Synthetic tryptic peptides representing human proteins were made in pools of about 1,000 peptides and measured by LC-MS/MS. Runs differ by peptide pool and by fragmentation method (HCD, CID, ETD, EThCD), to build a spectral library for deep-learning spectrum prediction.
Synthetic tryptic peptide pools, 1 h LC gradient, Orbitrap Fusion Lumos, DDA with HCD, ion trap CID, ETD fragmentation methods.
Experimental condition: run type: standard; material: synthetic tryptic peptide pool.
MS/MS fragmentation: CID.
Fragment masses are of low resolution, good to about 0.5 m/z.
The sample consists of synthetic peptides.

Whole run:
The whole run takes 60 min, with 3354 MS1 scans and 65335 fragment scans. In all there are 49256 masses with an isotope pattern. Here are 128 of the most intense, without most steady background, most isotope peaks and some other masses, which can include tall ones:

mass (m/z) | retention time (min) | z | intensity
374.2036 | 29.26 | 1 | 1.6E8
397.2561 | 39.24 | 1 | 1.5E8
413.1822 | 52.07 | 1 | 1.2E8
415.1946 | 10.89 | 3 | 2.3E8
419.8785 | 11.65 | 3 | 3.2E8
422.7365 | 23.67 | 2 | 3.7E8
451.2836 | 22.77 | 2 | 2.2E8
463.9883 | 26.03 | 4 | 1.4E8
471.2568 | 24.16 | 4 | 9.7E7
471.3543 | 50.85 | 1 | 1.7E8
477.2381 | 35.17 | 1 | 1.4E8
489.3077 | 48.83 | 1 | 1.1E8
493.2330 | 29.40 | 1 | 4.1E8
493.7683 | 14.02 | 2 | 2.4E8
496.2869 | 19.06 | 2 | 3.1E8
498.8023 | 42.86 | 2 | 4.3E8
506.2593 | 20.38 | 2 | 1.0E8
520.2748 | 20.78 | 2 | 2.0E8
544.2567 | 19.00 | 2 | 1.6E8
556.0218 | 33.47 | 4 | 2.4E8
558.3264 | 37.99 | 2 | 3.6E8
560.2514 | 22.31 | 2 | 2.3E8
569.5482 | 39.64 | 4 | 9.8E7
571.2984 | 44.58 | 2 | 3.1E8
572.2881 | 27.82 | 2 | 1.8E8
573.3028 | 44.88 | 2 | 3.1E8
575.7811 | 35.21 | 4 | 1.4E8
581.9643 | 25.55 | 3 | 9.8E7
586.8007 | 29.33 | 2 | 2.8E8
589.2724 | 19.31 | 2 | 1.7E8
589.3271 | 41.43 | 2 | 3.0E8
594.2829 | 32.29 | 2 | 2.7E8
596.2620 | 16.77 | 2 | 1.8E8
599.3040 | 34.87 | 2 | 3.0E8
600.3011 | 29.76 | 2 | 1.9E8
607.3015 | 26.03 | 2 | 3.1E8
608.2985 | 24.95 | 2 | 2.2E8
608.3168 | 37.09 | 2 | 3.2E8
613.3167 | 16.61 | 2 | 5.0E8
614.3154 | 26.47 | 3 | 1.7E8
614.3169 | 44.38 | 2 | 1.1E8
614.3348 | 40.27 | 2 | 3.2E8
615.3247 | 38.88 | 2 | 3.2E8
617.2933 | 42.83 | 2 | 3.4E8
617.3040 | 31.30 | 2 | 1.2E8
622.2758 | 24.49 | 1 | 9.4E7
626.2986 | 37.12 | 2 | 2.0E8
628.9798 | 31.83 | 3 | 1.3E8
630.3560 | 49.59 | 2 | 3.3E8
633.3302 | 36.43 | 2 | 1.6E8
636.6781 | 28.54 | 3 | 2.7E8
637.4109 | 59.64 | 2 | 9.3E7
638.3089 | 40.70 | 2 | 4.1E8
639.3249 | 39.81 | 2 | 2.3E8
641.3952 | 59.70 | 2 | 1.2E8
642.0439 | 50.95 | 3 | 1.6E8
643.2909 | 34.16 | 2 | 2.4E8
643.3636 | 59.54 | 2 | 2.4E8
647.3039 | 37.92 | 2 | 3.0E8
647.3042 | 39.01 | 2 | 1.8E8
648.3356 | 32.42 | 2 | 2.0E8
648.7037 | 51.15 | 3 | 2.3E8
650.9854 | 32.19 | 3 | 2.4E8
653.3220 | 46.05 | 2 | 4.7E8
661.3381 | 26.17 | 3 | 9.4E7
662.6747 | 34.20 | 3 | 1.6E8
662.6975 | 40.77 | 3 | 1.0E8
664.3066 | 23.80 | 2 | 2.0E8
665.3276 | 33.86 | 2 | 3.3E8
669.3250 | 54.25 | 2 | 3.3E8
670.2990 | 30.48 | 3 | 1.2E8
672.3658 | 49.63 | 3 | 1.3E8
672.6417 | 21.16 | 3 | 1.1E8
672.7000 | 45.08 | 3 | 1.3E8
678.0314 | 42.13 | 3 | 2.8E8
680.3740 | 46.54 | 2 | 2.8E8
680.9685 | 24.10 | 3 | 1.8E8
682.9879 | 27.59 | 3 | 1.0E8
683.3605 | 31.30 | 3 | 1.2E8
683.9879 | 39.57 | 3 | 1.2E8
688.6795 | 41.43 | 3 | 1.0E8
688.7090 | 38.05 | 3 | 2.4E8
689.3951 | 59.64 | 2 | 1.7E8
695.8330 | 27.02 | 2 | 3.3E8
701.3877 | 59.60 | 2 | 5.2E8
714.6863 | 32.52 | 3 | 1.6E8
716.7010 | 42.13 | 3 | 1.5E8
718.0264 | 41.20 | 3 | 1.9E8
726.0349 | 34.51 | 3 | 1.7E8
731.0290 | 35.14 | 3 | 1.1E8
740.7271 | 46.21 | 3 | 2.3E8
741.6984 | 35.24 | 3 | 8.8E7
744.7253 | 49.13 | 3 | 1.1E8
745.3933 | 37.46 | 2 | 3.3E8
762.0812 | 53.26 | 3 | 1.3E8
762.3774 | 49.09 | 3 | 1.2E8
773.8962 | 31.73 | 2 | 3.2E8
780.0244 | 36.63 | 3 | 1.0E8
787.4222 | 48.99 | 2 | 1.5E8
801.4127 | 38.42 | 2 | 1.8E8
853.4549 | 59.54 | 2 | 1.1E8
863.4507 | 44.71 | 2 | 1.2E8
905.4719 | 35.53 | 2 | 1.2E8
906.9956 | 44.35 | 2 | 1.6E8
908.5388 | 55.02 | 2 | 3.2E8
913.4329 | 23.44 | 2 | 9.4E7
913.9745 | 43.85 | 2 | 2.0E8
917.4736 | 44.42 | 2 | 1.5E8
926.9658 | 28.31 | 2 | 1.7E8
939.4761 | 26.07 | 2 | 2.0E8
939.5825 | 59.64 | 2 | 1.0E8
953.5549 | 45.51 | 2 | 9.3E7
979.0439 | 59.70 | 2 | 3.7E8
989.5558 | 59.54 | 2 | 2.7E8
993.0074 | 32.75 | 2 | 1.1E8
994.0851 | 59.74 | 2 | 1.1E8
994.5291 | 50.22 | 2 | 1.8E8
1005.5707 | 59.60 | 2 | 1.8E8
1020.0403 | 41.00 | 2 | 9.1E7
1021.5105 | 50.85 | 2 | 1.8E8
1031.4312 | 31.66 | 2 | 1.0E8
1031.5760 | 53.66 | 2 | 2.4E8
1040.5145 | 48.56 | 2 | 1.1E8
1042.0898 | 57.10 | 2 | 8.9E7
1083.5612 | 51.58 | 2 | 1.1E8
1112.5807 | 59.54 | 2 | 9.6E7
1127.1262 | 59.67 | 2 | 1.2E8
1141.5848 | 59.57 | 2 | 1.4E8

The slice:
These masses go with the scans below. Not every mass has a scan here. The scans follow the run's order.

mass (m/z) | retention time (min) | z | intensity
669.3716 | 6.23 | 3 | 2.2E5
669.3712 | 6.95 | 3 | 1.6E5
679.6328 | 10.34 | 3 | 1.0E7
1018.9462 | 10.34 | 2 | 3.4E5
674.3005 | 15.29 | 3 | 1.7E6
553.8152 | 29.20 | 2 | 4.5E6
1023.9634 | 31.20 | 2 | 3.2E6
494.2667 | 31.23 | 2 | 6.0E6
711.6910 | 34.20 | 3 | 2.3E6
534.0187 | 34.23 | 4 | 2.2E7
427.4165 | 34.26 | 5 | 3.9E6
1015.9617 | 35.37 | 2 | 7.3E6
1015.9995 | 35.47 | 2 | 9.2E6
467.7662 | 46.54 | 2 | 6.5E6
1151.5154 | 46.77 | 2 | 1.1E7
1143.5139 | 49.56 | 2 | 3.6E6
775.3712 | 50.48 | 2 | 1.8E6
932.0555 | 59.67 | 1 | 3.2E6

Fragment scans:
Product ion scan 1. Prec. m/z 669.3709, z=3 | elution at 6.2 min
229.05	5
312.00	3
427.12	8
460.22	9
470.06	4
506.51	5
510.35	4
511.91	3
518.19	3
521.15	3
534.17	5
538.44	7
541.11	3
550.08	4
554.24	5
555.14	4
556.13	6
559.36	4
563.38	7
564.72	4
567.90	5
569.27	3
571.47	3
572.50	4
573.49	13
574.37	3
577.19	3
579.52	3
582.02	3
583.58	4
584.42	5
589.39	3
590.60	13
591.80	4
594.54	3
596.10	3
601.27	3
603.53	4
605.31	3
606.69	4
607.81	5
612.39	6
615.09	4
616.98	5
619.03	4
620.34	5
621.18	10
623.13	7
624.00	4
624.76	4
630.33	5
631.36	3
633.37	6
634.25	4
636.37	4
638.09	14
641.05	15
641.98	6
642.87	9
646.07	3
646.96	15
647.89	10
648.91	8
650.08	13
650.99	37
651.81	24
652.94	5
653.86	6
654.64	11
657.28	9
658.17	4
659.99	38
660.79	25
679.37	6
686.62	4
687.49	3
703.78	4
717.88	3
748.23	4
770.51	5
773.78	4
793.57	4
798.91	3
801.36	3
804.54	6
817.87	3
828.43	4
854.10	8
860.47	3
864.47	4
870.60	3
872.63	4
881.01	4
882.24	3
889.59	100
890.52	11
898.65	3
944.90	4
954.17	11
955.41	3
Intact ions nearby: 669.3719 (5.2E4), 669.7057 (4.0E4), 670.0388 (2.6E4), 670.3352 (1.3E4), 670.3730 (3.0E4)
Ions assigned: [(229.05, "b2"), (460.22, "y4"), (573.49, "y5"), (574.37, "y5 isotope"), (801.36, "y7"), (854.10, "y15(2+)"), (889.59, "y16(2+)"), (954.17, "y17(2+)")]
Candidate sequences:
1. VEAVIHPQFLADLLSPEK: high, 99%

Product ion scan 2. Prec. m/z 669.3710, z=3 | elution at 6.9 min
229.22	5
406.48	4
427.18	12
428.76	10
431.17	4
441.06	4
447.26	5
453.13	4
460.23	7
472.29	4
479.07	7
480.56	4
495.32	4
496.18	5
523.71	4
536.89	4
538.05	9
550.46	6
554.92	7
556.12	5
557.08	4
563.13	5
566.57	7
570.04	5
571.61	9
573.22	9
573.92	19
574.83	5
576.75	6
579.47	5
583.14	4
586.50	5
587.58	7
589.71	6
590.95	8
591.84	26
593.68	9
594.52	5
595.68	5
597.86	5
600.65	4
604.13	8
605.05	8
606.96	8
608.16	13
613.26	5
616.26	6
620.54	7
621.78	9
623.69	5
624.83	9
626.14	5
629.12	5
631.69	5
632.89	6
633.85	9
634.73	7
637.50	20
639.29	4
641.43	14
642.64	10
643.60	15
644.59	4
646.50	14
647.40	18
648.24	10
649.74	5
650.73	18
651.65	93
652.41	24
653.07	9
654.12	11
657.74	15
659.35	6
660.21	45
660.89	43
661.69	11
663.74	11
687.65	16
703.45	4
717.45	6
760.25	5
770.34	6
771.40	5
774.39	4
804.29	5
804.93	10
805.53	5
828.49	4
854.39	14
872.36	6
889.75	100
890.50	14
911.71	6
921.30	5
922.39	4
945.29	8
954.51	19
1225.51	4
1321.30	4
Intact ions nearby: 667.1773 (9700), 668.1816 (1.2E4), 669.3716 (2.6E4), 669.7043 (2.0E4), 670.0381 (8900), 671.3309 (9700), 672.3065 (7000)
Same precursor as scan 1. Recurring here: that scan's b2, y4, y5, y16(2+) and y17(2+).
Ions assigned: [(229.22, "b2"), (460.23, "y4"), (573.22, "y5"), (593.68, "y16(3+)"), (651.65, "b12-18(2+)"), (660.89, "b12(2+)"), (663.74, "p-18(3+)"), (717.45, "b13(2+)"), (804.93, "y14(2+)"), (854.39, "y8-18 or y15(2+)"), (872.36, "y8"), (889.75, "y16(2+)"), (954.51, "y17(2+)")]
Candidate sequences:
1. VEAVIHPQFLADLLSPEK: fairly high, 95%

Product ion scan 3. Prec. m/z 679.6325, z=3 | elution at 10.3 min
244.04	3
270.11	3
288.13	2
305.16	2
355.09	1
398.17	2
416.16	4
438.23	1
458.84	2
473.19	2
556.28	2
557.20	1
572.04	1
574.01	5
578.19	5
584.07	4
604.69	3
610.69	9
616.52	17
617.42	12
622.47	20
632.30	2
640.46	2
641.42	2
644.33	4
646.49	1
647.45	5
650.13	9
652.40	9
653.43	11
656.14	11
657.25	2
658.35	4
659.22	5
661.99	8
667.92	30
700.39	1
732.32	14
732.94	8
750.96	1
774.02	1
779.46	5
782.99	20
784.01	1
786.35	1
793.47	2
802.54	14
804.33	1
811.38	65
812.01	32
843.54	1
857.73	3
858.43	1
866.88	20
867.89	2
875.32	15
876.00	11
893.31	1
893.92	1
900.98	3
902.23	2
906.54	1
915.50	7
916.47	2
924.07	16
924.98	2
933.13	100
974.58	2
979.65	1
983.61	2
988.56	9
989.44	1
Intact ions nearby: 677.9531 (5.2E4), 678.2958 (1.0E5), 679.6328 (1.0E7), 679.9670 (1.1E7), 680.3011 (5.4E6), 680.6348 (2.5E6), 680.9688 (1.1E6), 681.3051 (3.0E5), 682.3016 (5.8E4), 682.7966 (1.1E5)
Ions assigned: [(270.11, "b3-18"), (416.16, "b4"), (458.84, "y8(2+)"), (584.07, "y16(3+)"), (622.47, "y17(3+)"), (632.30, "y6"), (656.14, "y18(3+)"), (658.35, "b7-17"), (779.46, "y7"), (782.99, "y14(2+)"), (802.54, "y15-18(2+)"), (811.38, "y15(2+)"), (866.88, "y16-17(2+) or y16-18(2+)"), (875.32, "y16(2+)"), (924.07, "y17-18(2+)"), (933.13, "y17(2+)"), (983.61, "y18(2+)")]
Candidate sequences:
1. ATDQGTTESTEHM(+15.99)GQNVSK: high, 99%

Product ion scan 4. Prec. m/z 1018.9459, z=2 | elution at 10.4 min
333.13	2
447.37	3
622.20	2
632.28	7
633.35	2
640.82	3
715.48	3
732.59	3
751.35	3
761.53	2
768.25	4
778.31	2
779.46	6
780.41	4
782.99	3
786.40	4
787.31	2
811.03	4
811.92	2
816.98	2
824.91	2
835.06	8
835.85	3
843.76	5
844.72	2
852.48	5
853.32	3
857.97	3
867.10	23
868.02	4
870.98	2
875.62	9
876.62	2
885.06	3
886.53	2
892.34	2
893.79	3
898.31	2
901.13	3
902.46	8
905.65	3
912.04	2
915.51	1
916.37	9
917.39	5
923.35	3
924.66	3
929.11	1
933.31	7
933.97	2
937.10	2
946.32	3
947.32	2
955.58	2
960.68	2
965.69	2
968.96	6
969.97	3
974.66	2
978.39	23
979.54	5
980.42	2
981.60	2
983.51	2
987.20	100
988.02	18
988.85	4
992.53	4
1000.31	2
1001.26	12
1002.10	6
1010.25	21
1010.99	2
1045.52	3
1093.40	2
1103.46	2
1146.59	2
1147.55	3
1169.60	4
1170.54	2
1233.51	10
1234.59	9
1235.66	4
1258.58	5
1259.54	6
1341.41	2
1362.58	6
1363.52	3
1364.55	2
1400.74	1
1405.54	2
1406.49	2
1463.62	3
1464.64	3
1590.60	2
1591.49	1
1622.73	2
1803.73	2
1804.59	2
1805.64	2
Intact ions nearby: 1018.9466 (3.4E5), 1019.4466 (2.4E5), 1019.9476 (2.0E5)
Same neutral mass as scan 3, at another charge and at about the same time. Recurring here: scan 3's y6, y7, y14(2+) and y16(2+).
Ions assigned: [(447.37, "y4"), (632.28, "y6"), (633.35, "y6 isotope"), (779.46, "y7"), (780.41, "y7 isotope"), (782.99, "y14(2+)"), (786.40, "b8-18"), (875.62, "y16(2+)"), (902.46, "b17(2+)"), (916.37, "y8"), (917.39, "y8 isotope"), (992.53, "b10"), (1010.25, "p-18(2+)"), (1045.52, "y9"), (1103.46, "b11-18"), (1233.51, "y11"), (1234.59, "y11 isotope"), (1258.58, "b12"), (1362.58, "y12"), (1363.52, "y12 isotope"), (1405.54, "b13"), (1406.49, "b13 isotope"), (1463.62, "y13"), (1464.64, "y13 isotope"), (1590.60, "b15"), (1591.49, "b15 isotope"), (1803.73, "b17"), (1804.59, "b17 isotope")]
Candidate sequences:
1. ATDQGTTESTEHM(+15.99)GQNVSK: high, 99%

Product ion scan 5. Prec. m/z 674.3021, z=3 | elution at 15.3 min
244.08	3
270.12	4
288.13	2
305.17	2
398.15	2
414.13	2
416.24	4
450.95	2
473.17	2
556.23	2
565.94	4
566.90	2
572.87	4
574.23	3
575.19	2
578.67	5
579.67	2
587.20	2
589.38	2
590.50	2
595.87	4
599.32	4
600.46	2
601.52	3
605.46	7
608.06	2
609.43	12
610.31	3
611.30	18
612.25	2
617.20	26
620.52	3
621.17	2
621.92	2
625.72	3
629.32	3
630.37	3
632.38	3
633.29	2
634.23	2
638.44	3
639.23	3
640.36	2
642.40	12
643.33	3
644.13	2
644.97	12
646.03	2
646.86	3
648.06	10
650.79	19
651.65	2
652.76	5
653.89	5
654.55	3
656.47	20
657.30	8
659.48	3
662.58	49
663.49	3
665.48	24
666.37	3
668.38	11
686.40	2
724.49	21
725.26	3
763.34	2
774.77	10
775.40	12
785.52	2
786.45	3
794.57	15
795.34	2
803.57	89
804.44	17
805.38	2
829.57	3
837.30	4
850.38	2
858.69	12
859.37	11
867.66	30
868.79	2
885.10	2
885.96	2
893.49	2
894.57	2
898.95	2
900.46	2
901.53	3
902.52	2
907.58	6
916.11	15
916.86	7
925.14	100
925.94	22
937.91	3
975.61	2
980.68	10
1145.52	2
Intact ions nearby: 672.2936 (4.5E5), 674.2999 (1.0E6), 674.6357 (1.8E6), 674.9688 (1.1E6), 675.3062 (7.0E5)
Relative to scan 3, the neutral mass is about 15.99 Da lighter. Shared peaks include scan 3's b4 and y6. Moved by the same mass, divided by the ion's charge: scan 3's y7 to 763.34, y14(2+) to 774.77, y15(2+) to 803.57, y16(2+) to 867.66, y17(2+) to 925.14.
Ions assigned: [(270.12, "b3-18"), (416.24, "b4"), (556.23, "b6-18"), (565.94, "y10(2+)"), (574.23, "b6"), (609.43, "y11(2+)"), (617.20, "y17(3+)"), (632.38, "y6"), (650.79, "y18(3+)"), (668.38, "p-18(3+)"), (724.49, "y13(2+)"), (763.34, "y7"), (774.77, "y14(2+)"), (794.57, "y15-18(2+)"), (803.57, "y15(2+)"), (867.66, "y16(2+)"), (894.57, "b17(2+)"), (900.46, "y8"), (916.11, "y17-18(2+)"), (925.14, "y17(2+)"), (937.91, "b18(2+)")]
Candidate sequences:
1. ATDQGTTESTEHMGQNVSK: high, 99%

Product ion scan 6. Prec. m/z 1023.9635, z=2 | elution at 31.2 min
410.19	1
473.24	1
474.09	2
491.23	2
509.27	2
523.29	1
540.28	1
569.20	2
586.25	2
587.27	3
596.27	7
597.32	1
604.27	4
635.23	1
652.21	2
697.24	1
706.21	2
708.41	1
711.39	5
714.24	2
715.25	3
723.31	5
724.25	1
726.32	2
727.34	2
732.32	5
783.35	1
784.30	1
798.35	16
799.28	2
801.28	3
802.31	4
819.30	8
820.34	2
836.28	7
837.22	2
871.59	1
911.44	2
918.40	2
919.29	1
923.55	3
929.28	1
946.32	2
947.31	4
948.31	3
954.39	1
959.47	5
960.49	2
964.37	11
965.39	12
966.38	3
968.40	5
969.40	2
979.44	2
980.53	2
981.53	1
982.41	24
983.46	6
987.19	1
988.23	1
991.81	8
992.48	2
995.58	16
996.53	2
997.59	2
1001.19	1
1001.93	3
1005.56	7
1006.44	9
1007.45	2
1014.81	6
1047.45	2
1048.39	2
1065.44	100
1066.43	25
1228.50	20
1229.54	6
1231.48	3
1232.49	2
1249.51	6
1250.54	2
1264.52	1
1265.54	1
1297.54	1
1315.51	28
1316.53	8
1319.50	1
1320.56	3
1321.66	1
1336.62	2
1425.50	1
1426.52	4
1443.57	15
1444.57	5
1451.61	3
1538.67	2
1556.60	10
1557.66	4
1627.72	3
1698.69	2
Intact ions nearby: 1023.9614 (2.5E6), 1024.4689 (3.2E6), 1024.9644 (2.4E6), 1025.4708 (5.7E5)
Ions assigned: [(474.09, "b5-17"), (586.25, "b6-18"), (587.27, "b6-17"), (596.27, "y5"), (597.32, "y5 isotope"), (604.27, "b6"), (711.39, "y6"), (715.25, "b7-17"), (732.32, "b7"), (798.35, "y7"), (799.28, "y7 isotope"), (801.28, "b8-18"), (802.31, "b8-17"), (819.30, "b8"), (820.34, "b8 isotope"), (911.44, "y8"), (923.55, "y17(2+)"), (964.37, "b9-18"), (965.39, "b9-17"), (966.38, "b9-17 isotope"), (968.40, "y9"), (969.40, "y9 isotope"), (982.41, "b9"), (983.46, "b9 isotope"), (1047.45, "y10-18"), (1065.44, "y10"), (1066.43, "y10 isotope"), (1228.50, "y11"), (1229.54, "y11 isotope"), (1231.48, "b12-18"), (1249.51, "b12"), (1250.54, "b12 isotope"), (1315.51, "y12"), (1316.53, "y12 isotope"), (1336.62, "b13"), (1426.52, "y13-17"), (1443.57, "y13"), (1444.57, "y13 isotope"), (1451.61, "b14"), (1556.60, "y14"), (1557.66, "y14 isotope"), (1627.72, "y15"), (1698.69, "y16")]
Candidate sequences:
1. SNM(+15.99)AALQSYPGLSDSGYNR: high, 99%

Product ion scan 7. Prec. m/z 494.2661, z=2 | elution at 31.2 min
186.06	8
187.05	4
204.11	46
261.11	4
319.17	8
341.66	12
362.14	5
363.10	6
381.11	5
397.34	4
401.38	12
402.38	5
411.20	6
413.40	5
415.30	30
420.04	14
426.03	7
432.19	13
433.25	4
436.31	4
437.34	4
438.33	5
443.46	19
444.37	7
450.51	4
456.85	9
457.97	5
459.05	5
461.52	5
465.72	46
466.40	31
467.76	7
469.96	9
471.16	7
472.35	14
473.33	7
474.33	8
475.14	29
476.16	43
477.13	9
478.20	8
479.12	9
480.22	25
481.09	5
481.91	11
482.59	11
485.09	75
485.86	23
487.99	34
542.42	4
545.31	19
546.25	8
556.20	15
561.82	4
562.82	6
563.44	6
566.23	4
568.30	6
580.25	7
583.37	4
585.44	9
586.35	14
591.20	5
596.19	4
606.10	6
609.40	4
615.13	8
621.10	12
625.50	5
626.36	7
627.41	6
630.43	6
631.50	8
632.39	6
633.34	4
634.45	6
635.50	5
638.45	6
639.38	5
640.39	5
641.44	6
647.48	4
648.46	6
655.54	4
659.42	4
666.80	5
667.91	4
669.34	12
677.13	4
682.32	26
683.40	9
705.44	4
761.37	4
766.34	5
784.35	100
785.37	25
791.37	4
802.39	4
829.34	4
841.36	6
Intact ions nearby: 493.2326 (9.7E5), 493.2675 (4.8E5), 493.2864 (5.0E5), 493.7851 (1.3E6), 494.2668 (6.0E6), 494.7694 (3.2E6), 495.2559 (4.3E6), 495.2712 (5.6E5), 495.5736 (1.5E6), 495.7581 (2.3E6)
Ions assigned: [(186.06, "y2-18"), (204.11, "y2"), (319.17, "y3"), (341.66, "y6(2+)"), (432.19, "y4"), (433.25, "y4 isotope"), (485.09, "p-18(2+)"), (545.31, "y5"), (546.25, "y5 isotope"), (556.20, "b5"), (669.34, "b6"), (682.32, "y6"), (683.40, "y6 isotope"), (766.34, "b7-18"), (784.35, "b7"), (785.37, "b7 isotope"), (829.34, "y7"), (841.36, "b8")]
Candidate sequences:
1. TGFHLLDGK: high, 99%

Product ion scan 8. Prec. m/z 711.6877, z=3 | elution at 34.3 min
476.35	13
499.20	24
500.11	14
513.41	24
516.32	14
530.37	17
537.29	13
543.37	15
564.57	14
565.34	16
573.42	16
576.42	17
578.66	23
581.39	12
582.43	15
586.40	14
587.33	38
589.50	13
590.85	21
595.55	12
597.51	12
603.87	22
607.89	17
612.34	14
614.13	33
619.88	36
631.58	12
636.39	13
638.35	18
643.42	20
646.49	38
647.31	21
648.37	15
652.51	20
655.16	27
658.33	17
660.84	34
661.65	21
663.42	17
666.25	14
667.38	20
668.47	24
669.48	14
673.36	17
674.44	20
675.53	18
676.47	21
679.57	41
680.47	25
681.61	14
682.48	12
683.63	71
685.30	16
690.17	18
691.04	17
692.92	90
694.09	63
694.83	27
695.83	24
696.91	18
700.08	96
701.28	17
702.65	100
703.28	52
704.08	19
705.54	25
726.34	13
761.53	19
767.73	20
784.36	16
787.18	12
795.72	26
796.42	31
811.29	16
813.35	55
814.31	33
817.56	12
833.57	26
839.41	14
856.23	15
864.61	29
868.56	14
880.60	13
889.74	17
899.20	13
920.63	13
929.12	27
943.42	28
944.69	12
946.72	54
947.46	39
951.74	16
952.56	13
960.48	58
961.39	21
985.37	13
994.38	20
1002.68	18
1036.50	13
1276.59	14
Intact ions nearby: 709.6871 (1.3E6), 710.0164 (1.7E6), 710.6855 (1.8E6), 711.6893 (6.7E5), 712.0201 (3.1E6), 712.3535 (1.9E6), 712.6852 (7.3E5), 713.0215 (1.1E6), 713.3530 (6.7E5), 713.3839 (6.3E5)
Ions assigned: [(499.20, "y4"), (537.29, "y9(2+)"), (587.33, "b10(2+)"), (612.34, "y5"), (619.88, "y16(3+)"), (660.84, "b11(2+)"), (703.28, "y12(2+)"), (726.34, "y6"), (761.53, "b13(2+)"), (767.73, "y13(2+)"), (796.42, "y14(2+) or y7-17"), (813.35, "y7"), (814.31, "y7 isotope"), (864.61, "y15(2+)"), (868.56, "b15(2+)"), (929.12, "y16(2+)"), (960.48, "y8"), (961.39, "y8 isotope")]
Candidate sequences:
1. FEEHGKAFNLFSNITNHK: high, 99%

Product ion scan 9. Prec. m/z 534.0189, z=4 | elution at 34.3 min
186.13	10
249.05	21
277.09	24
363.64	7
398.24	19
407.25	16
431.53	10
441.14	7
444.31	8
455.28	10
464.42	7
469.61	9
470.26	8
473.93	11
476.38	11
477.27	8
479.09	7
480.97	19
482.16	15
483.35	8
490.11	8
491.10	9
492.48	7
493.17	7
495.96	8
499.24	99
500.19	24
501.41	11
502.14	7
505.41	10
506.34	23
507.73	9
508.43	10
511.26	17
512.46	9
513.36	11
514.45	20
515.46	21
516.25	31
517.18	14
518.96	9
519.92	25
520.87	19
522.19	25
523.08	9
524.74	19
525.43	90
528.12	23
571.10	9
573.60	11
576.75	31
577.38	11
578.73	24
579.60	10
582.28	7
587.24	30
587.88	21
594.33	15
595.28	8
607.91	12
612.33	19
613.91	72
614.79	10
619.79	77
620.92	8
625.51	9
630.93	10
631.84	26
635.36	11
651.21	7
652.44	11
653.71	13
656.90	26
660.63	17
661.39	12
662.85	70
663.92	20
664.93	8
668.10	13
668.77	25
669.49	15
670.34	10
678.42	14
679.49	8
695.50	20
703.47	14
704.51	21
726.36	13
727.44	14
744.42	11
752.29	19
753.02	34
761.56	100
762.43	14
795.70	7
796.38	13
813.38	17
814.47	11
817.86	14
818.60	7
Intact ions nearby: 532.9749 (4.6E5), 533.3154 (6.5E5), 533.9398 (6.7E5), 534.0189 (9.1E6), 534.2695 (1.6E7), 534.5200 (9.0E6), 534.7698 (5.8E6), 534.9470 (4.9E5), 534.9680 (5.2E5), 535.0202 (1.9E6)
Same neutral mass as scan 8, in a different charge state and at about the same time. Recurring here: scan 8's b10(2+), b13(2+), y4, y5, y6, y7, y12(2+) and y16(3+).
Ions assigned: [(277.09, "b2"), (363.64, "y6(2+)"), (398.24, "y3"), (499.24, "y4"), (500.19, "y4 isotope"), (576.75, "y15(3+)"), (582.28, "b5-18"), (587.24, "b10(2+)"), (594.33, "y10(2+) or y5-18"), (612.33, "y5"), (619.79, "y16(3+)"), (662.85, "y17(3+)"), (668.10, "y11(2+)"), (703.47, "y12(2+)"), (704.51, "b12(2+)"), (726.36, "y6"), (761.56, "b13(2+)"), (813.38, "y7"), (814.47, "y7 isotope"), (817.86, "b14(2+)")]
Candidate sequences:
1. FEEHGKAFNLFSNITNHK: high, 99%

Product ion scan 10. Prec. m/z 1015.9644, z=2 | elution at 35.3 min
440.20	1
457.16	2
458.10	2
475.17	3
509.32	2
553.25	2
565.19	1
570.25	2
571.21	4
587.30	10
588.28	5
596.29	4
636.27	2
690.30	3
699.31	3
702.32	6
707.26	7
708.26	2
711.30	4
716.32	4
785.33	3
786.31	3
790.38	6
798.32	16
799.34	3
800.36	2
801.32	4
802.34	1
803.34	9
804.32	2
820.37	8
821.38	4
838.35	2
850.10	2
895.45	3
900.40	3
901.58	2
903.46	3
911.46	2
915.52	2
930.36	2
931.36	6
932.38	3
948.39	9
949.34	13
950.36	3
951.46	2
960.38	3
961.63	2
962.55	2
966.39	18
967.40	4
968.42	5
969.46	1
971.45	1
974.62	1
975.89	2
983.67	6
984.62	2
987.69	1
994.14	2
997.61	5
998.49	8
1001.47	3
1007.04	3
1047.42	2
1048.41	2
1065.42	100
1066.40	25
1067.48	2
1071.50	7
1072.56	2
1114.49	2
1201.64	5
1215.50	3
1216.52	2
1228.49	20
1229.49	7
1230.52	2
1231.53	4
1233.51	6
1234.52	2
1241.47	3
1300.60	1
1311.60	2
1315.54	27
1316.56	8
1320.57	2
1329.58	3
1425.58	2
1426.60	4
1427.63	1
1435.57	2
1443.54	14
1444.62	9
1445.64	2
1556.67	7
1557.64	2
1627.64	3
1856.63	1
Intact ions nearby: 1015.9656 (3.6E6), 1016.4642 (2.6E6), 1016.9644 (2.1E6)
Against scan 6, the neutral mass is about 16.00 Da lighter. Recurring here: that scan's y8, y9, y10, y11, y12, y13, y14 and y15. Shifted by that mass: that scan's b7 to 716.32, b8 to 803.34, b9 to 966.39, b12 to 1233.51, b13 to 1320.57.
Ions assigned: [(457.16, "b5-18"), (458.10, "b5-17"), (475.17, "b5"), (570.25, "b6-18"), (571.21, "b6-17"), (596.29, "y5"), (699.31, "b7-17"), (711.30, "y6"), (716.32, "b7"), (785.33, "b8-18"), (786.31, "b8-17"), (798.32, "y7"), (799.34, "y7 isotope"), (803.34, "b8"), (804.32, "b8 isotope"), (911.46, "y8"), (915.52, "y17(2+)"), (948.39, "b9-18"), (949.34, "b9-17"), (966.39, "b9"), (967.40, "b9 isotope"), (968.42, "y9"), (969.46, "y9 isotope"), (1007.04, "p-18(2+)"), (1047.42, "y10-18"), (1065.42, "y10"), (1066.40, "y10 isotope"), (1215.50, "b12-18"), (1228.49, "y11"), (1229.49, "y11 isotope"), (1233.51, "b12"), (1234.52, "b12 isotope"), (1315.54, "y12"), (1316.56, "y12 isotope"), (1320.57, "b13"), (1426.60, "y13-17"), (1427.63, "y13-17 isotope"), (1435.57, "b14"), (1443.54, "y13"), (1444.62, "y13 isotope"), (1556.67, "y14"), (1557.64, "y14 isotope"), (1627.64, "y15")]
Candidate sequences:
1. SNMAALQSYPGLSDSGYNR: high, 99%

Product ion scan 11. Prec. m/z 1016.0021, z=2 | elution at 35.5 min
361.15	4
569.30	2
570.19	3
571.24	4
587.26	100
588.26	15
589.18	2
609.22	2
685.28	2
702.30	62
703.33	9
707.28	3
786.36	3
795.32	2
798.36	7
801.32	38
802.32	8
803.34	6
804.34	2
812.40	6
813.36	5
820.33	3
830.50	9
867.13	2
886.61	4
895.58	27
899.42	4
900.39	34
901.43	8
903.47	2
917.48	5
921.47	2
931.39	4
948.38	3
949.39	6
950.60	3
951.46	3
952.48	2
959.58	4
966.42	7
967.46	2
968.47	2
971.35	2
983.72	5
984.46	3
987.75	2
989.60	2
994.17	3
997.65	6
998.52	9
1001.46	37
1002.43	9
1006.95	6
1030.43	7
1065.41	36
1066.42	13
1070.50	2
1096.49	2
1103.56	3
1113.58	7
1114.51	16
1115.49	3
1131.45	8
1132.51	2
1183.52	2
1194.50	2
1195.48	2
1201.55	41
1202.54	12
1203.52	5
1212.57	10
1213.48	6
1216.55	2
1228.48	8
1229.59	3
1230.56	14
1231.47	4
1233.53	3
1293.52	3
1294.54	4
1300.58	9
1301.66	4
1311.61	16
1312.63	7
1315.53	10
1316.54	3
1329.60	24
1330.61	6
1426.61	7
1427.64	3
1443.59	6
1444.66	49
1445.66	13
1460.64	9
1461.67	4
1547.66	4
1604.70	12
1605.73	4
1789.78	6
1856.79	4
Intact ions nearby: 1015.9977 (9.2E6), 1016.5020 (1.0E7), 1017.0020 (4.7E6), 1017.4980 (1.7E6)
Ions assigned: [(361.15, "y3"), (569.30, "y5-18"), (570.19, "y5-17"), (571.24, "b6"), (587.26, "y5"), (588.26, "y5 isotope"), (685.28, "y6-17"), (702.30, "y6"), (703.33, "y6 isotope"), (801.32, "y7"), (812.40, "b8-18"), (830.50, "b8"), (895.58, "y17(2+)"), (899.42, "b9-18"), (900.39, "y8"), (901.43, "y8 isotope"), (917.48, "b9"), (984.46, "y9-17"), (1001.46, "y9"), (1002.43, "y9 isotope"), (1006.95, "p-18(2+)"), (1030.43, "b10"), (1096.49, "y10-18"), (1113.58, "b11-18"), (1114.51, "y10"), (1115.49, "y10 isotope"), (1131.45, "b11"), (1132.51, "b11 isotope"), (1183.52, "y11-18"), (1201.55, "y11"), (1202.54, "y11 isotope"), (1212.57, "b12-18"), (1230.56, "b12"), (1231.47, "b12 isotope"), (1300.58, "y12"), (1311.61, "b13-18"), (1329.60, "b13"), (1330.61, "b13 isotope"), (1426.61, "b14-18"), (1443.59, "y13-17"), (1444.66, "b14"), (1445.66, "b14 isotope"), (1460.64, "y13"), (1461.67, "y13 isotope"), (1547.66, "y14"), (1604.70, "y15"), (1605.73, "y15 isotope"), (1789.78, "y17"), (1856.79, "b18")]
Candidate sequences:
1. IQGQGSC(+57.02)VSLTVVDPEADR: fairly high, 90%

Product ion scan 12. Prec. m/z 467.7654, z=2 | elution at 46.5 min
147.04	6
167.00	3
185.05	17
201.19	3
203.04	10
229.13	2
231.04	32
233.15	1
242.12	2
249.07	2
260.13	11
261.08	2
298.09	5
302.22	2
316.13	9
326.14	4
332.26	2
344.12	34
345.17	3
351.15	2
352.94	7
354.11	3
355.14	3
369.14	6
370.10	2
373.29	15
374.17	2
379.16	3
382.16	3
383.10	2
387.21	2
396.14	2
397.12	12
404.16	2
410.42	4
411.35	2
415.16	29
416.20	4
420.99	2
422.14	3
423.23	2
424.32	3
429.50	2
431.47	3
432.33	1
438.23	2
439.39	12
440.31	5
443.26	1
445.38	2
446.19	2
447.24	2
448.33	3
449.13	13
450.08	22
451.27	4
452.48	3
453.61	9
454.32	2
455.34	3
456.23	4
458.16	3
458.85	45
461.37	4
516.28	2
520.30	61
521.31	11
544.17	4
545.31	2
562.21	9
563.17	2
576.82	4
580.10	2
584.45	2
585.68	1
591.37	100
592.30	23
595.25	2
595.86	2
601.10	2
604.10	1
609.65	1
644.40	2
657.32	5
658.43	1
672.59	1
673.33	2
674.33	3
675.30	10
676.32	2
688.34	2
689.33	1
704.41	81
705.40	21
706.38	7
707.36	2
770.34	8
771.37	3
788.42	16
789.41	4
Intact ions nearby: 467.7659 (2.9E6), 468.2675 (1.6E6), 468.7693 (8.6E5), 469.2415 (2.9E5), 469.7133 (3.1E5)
Ions assigned: [(147.04, "y1"), (203.04, "a2"), (231.04, "b2"), (260.13, "y2"), (316.13, "a3"), (326.14, "b3-18"), (344.12, "b3"), (373.29, "y3"), (374.17, "y3 isotope"), (387.21, "a4"), (397.12, "b4-18"), (415.16, "b4"), (416.20, "b4 isotope"), (458.85, "p-18(2+)"), (520.30, "y4"), (521.31, "y4 isotope"), (544.17, "b5-18"), (562.21, "b5"), (563.17, "b5 isotope"), (591.37, "y5"), (592.30, "y5 isotope"), (657.32, "b6-18"), (658.43, "b6-18 isotope"), (675.30, "b6"), (676.32, "b6 isotope"), (704.41, "y6"), (705.40, "y6 isotope"), (770.34, "b7-18"), (771.37, "b7-18 isotope"), (788.42, "b7"), (789.41, "b7 isotope")]
Candidate sequences:
1. DDLAFLLK: high, 99%

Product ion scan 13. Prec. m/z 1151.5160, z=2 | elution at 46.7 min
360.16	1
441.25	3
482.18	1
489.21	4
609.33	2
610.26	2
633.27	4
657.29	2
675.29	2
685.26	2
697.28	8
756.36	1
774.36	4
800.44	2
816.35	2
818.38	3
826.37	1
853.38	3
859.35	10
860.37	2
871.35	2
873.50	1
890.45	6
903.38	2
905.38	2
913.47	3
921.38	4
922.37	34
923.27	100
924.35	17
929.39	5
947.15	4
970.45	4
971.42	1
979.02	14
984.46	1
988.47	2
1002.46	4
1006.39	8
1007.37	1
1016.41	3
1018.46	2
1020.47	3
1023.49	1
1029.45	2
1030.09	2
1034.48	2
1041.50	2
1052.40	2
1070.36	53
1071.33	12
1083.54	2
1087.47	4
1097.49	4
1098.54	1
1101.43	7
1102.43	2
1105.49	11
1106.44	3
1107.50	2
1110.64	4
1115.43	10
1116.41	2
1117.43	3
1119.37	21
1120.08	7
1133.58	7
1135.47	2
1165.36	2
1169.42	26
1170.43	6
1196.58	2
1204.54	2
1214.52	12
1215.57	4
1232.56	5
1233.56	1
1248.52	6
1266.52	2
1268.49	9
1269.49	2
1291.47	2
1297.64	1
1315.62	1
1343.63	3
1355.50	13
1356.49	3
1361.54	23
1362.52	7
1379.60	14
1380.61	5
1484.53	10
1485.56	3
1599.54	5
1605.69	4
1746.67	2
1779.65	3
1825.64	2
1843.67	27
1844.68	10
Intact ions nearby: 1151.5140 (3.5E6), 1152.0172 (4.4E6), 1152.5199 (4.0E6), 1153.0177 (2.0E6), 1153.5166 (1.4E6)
Ions assigned: [(441.25, "b4-18"), (482.18, "y3"), (685.26, "b6-18"), (697.28, "y5"), (818.38, "b7"), (922.37, "y15(2+)"), (923.27, "y7"), (924.35, "y7 isotope"), (929.39, "b8-18"), (979.02, "y16(2+)"), (1006.39, "a9"), (1016.41, "b9-18"), (1029.45, "y17(2+)"), (1034.48, "b9"), (1070.36, "y8"), (1071.33, "y8 isotope"), (1105.49, "a10"), (1115.43, "b10-18"), (1116.41, "b10-18 isotope"), (1133.58, "b10"), (1169.42, "y9"), (1170.43, "y9 isotope"), (1214.52, "b11-18"), (1232.56, "b11"), (1233.56, "b11 isotope"), (1268.49, "y10"), (1269.49, "y10 isotope"), (1355.50, "y11"), (1356.49, "y11 isotope"), (1361.54, "b12-18"), (1362.52, "b12-18 isotope"), (1379.60, "b12"), (1380.61, "b12 isotope"), (1484.53, "y12"), (1485.56, "y12 isotope"), (1599.54, "y13"), (1605.69, "b14"), (1843.67, "y15"), (1844.68, "y15 isotope")]
Candidate sequences:
1. MLTLPFDESVVM(+15.99)PESQM(+15.99)C(+57.02)R: high, 99%

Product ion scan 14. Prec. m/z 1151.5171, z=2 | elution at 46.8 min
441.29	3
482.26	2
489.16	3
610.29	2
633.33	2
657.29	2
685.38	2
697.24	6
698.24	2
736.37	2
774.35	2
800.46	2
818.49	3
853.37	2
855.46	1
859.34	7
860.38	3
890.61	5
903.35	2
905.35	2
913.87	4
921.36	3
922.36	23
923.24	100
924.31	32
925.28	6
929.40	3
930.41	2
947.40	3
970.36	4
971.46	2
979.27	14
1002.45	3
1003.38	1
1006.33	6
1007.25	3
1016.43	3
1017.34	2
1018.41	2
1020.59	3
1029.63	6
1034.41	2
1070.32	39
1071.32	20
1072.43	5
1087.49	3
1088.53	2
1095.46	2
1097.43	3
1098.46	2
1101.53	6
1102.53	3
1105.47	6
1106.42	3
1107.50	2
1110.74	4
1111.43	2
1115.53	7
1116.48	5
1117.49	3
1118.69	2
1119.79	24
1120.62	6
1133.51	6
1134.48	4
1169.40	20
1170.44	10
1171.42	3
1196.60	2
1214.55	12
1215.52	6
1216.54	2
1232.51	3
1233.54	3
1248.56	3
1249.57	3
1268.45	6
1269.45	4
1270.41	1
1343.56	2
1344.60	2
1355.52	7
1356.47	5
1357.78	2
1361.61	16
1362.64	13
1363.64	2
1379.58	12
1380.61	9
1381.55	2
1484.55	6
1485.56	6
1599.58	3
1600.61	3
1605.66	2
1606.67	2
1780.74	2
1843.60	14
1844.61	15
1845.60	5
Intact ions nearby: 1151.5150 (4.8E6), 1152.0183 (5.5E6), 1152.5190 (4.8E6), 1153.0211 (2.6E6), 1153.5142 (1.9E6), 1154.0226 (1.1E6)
The same precursor as scan 13 and at about the same time. The peaks in common include that scan's y9, y10, y11, y12, y13, y15, y15(2+) and y16(2+).
Ions assigned: [(441.29, "b4-18"), (697.24, "y5"), (698.24, "y5 isotope"), (818.49, "b7"), (922.36, "y15(2+)"), (923.24, "y7"), (924.31, "y7 isotope"), (929.40, "b8-18"), (930.41, "b8-18 isotope"), (947.40, "b8"), (979.27, "y16(2+)"), (1016.43, "b9-18"), (1017.34, "b9-18 isotope"), (1034.41, "b9"), (1070.32, "y8"), (1071.32, "y8 isotope"), (1105.47, "a10"), (1115.53, "b10-18"), (1116.48, "b10-18 isotope"), (1133.51, "b10"), (1134.48, "b10 isotope"), (1169.40, "y9"), (1170.44, "y9 isotope"), (1214.55, "b11-18"), (1215.52, "b11-18 isotope"), (1232.51, "b11"), (1233.54, "b11 isotope"), (1268.45, "y10"), (1269.45, "y10 isotope"), (1355.52, "y11"), (1356.47, "y11 isotope"), (1361.61, "b12-18"), (1362.64, "b12-18 isotope"), (1379.58, "b12"), (1380.61, "b12 isotope"), (1484.55, "y12"), (1485.56, "y12 isotope"), (1599.58, "y13"), (1600.61, "y13 isotope"), (1605.66, "b14"), (1606.67, "b14 isotope"), (1843.60, "y15"), (1844.61, "y15 isotope")]
Candidate sequences:
1. MLTLPFDESVVM(+15.99)PESQM(+15.99)C(+57.02)R: high, 99%

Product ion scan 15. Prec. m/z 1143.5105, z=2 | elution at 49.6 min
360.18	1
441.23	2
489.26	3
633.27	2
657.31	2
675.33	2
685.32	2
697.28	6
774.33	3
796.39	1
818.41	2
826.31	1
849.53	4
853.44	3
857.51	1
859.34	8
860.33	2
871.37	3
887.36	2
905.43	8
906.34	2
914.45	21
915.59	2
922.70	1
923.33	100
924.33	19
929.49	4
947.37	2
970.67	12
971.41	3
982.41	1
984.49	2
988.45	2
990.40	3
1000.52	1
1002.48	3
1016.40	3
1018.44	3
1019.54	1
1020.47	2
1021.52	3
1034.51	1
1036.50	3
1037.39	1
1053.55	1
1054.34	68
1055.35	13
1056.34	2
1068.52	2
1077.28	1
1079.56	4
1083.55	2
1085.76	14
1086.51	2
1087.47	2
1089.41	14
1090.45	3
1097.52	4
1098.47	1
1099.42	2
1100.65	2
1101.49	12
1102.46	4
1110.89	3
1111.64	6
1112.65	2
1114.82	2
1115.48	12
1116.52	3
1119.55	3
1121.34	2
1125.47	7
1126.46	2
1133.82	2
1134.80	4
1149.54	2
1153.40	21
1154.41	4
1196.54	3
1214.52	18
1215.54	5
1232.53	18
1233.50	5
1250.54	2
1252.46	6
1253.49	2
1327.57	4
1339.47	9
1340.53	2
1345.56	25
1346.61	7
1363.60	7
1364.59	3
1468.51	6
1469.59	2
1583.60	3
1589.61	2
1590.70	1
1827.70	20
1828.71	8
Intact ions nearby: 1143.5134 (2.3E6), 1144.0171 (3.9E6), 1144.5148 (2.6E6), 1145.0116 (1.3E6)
Against scan 13, this peptide measures about 16.01 Da lighter. Shared peaks include that scan's b11, y5 and y7. Shifted by that mass: that scan's b12 to 1363.60, y8 to 1054.34, y9 to 1153.40, y10 to 1252.46, y11 to 1339.47.
Ions assigned: [(441.23, "b4-18"), (697.28, "y5"), (914.45, "y15(2+)"), (923.33, "y7"), (924.33, "y7 isotope"), (929.49, "b8-18"), (970.67, "y16(2+)"), (1016.40, "b9-18"), (1021.52, "y17(2+)"), (1054.34, "y8"), (1055.35, "y8 isotope"), (1115.48, "b10-18"), (1116.52, "b10-18 isotope"), (1153.40, "y9"), (1154.41, "y9 isotope"), (1214.52, "b11-18"), (1232.53, "b11"), (1233.50, "b11 isotope"), (1252.46, "y10"), (1253.49, "y10 isotope"), (1339.47, "y11"), (1340.53, "y11 isotope"), (1345.56, "b12-18"), (1363.60, "b12"), (1364.59, "b12 isotope"), (1468.51, "y12"), (1469.59, "y12 isotope"), (1583.60, "y13"), (1827.70, "y15"), (1828.71, "y15 isotope")]
Candidate sequences:
1. MLTLPFDESVVMPESQM(+15.99)C(+57.02)R: fairly high, 90%

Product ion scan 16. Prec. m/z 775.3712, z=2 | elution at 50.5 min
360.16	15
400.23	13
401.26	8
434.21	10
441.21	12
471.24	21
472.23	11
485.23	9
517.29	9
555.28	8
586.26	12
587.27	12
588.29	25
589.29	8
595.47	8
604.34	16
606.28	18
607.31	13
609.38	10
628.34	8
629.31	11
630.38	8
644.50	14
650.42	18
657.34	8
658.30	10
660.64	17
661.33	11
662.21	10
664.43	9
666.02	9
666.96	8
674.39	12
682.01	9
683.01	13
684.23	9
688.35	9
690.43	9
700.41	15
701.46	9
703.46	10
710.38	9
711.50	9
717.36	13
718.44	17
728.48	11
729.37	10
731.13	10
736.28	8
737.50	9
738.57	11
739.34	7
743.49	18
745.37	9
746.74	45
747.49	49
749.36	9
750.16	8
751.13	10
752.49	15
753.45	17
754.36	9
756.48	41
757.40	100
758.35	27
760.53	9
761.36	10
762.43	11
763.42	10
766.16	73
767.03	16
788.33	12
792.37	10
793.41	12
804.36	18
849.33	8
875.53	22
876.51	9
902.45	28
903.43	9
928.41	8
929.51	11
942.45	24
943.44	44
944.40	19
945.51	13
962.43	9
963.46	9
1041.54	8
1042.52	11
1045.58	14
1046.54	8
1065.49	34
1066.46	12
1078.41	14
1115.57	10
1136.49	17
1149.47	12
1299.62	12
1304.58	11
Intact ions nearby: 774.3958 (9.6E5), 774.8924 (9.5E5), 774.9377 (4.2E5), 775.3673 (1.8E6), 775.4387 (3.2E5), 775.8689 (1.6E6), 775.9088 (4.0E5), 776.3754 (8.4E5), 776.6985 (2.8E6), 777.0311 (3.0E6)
Ions assigned: [(441.21, "y3"), (485.23, "b4"), (588.29, "y4"), (589.29, "y4 isotope"), (762.43, "b6"), (766.16, "p-18(2+)"), (788.33, "y6"), (849.33, "b7"), (902.45, "y7"), (903.43, "y7 isotope"), (962.43, "b8"), (1065.49, "y8"), (1066.46, "y8 isotope"), (1136.49, "y9"), (1299.62, "y10")]
Candidate sequences:
1. YSYAYNSIFFFK: high, 99%

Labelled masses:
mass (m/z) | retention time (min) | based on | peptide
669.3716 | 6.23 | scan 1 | VEAVIHPQFLADLLSPEK
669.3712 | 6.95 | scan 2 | VEAVIHPQFLADLLSPEK
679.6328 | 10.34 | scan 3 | ATDQGTTESTEHM(+15.99)GQNVSK
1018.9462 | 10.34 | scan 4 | ATDQGTTESTEHM(+15.99)GQNVSK
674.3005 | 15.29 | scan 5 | ATDQGTTESTEHMGQNVSK
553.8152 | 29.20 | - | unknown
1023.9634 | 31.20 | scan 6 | SNM(+15.99)AALQSYPGLSDSGYNR
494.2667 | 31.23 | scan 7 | TGFHLLDGK
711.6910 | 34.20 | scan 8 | FEEHGKAFNLFSNITNHK
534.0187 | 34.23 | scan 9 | FEEHGKAFNLFSNITNHK
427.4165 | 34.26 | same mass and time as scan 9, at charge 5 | FEEHGKAFNLFSNITNHK
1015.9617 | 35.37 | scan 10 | SNMAALQSYPGLSDSGYNR
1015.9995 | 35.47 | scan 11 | IQGQGSC(+57.02)VSLTVVDPEADR
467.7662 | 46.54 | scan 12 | DDLAFLLK
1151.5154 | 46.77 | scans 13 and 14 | MLTLPFDESVVM(+15.99)PESQM(+15.99)C(+57.02)R
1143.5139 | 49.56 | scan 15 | MLTLPFDESVVMPESQM(+15.99)C(+57.02)R
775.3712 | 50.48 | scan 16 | YSYAYNSIFFFK
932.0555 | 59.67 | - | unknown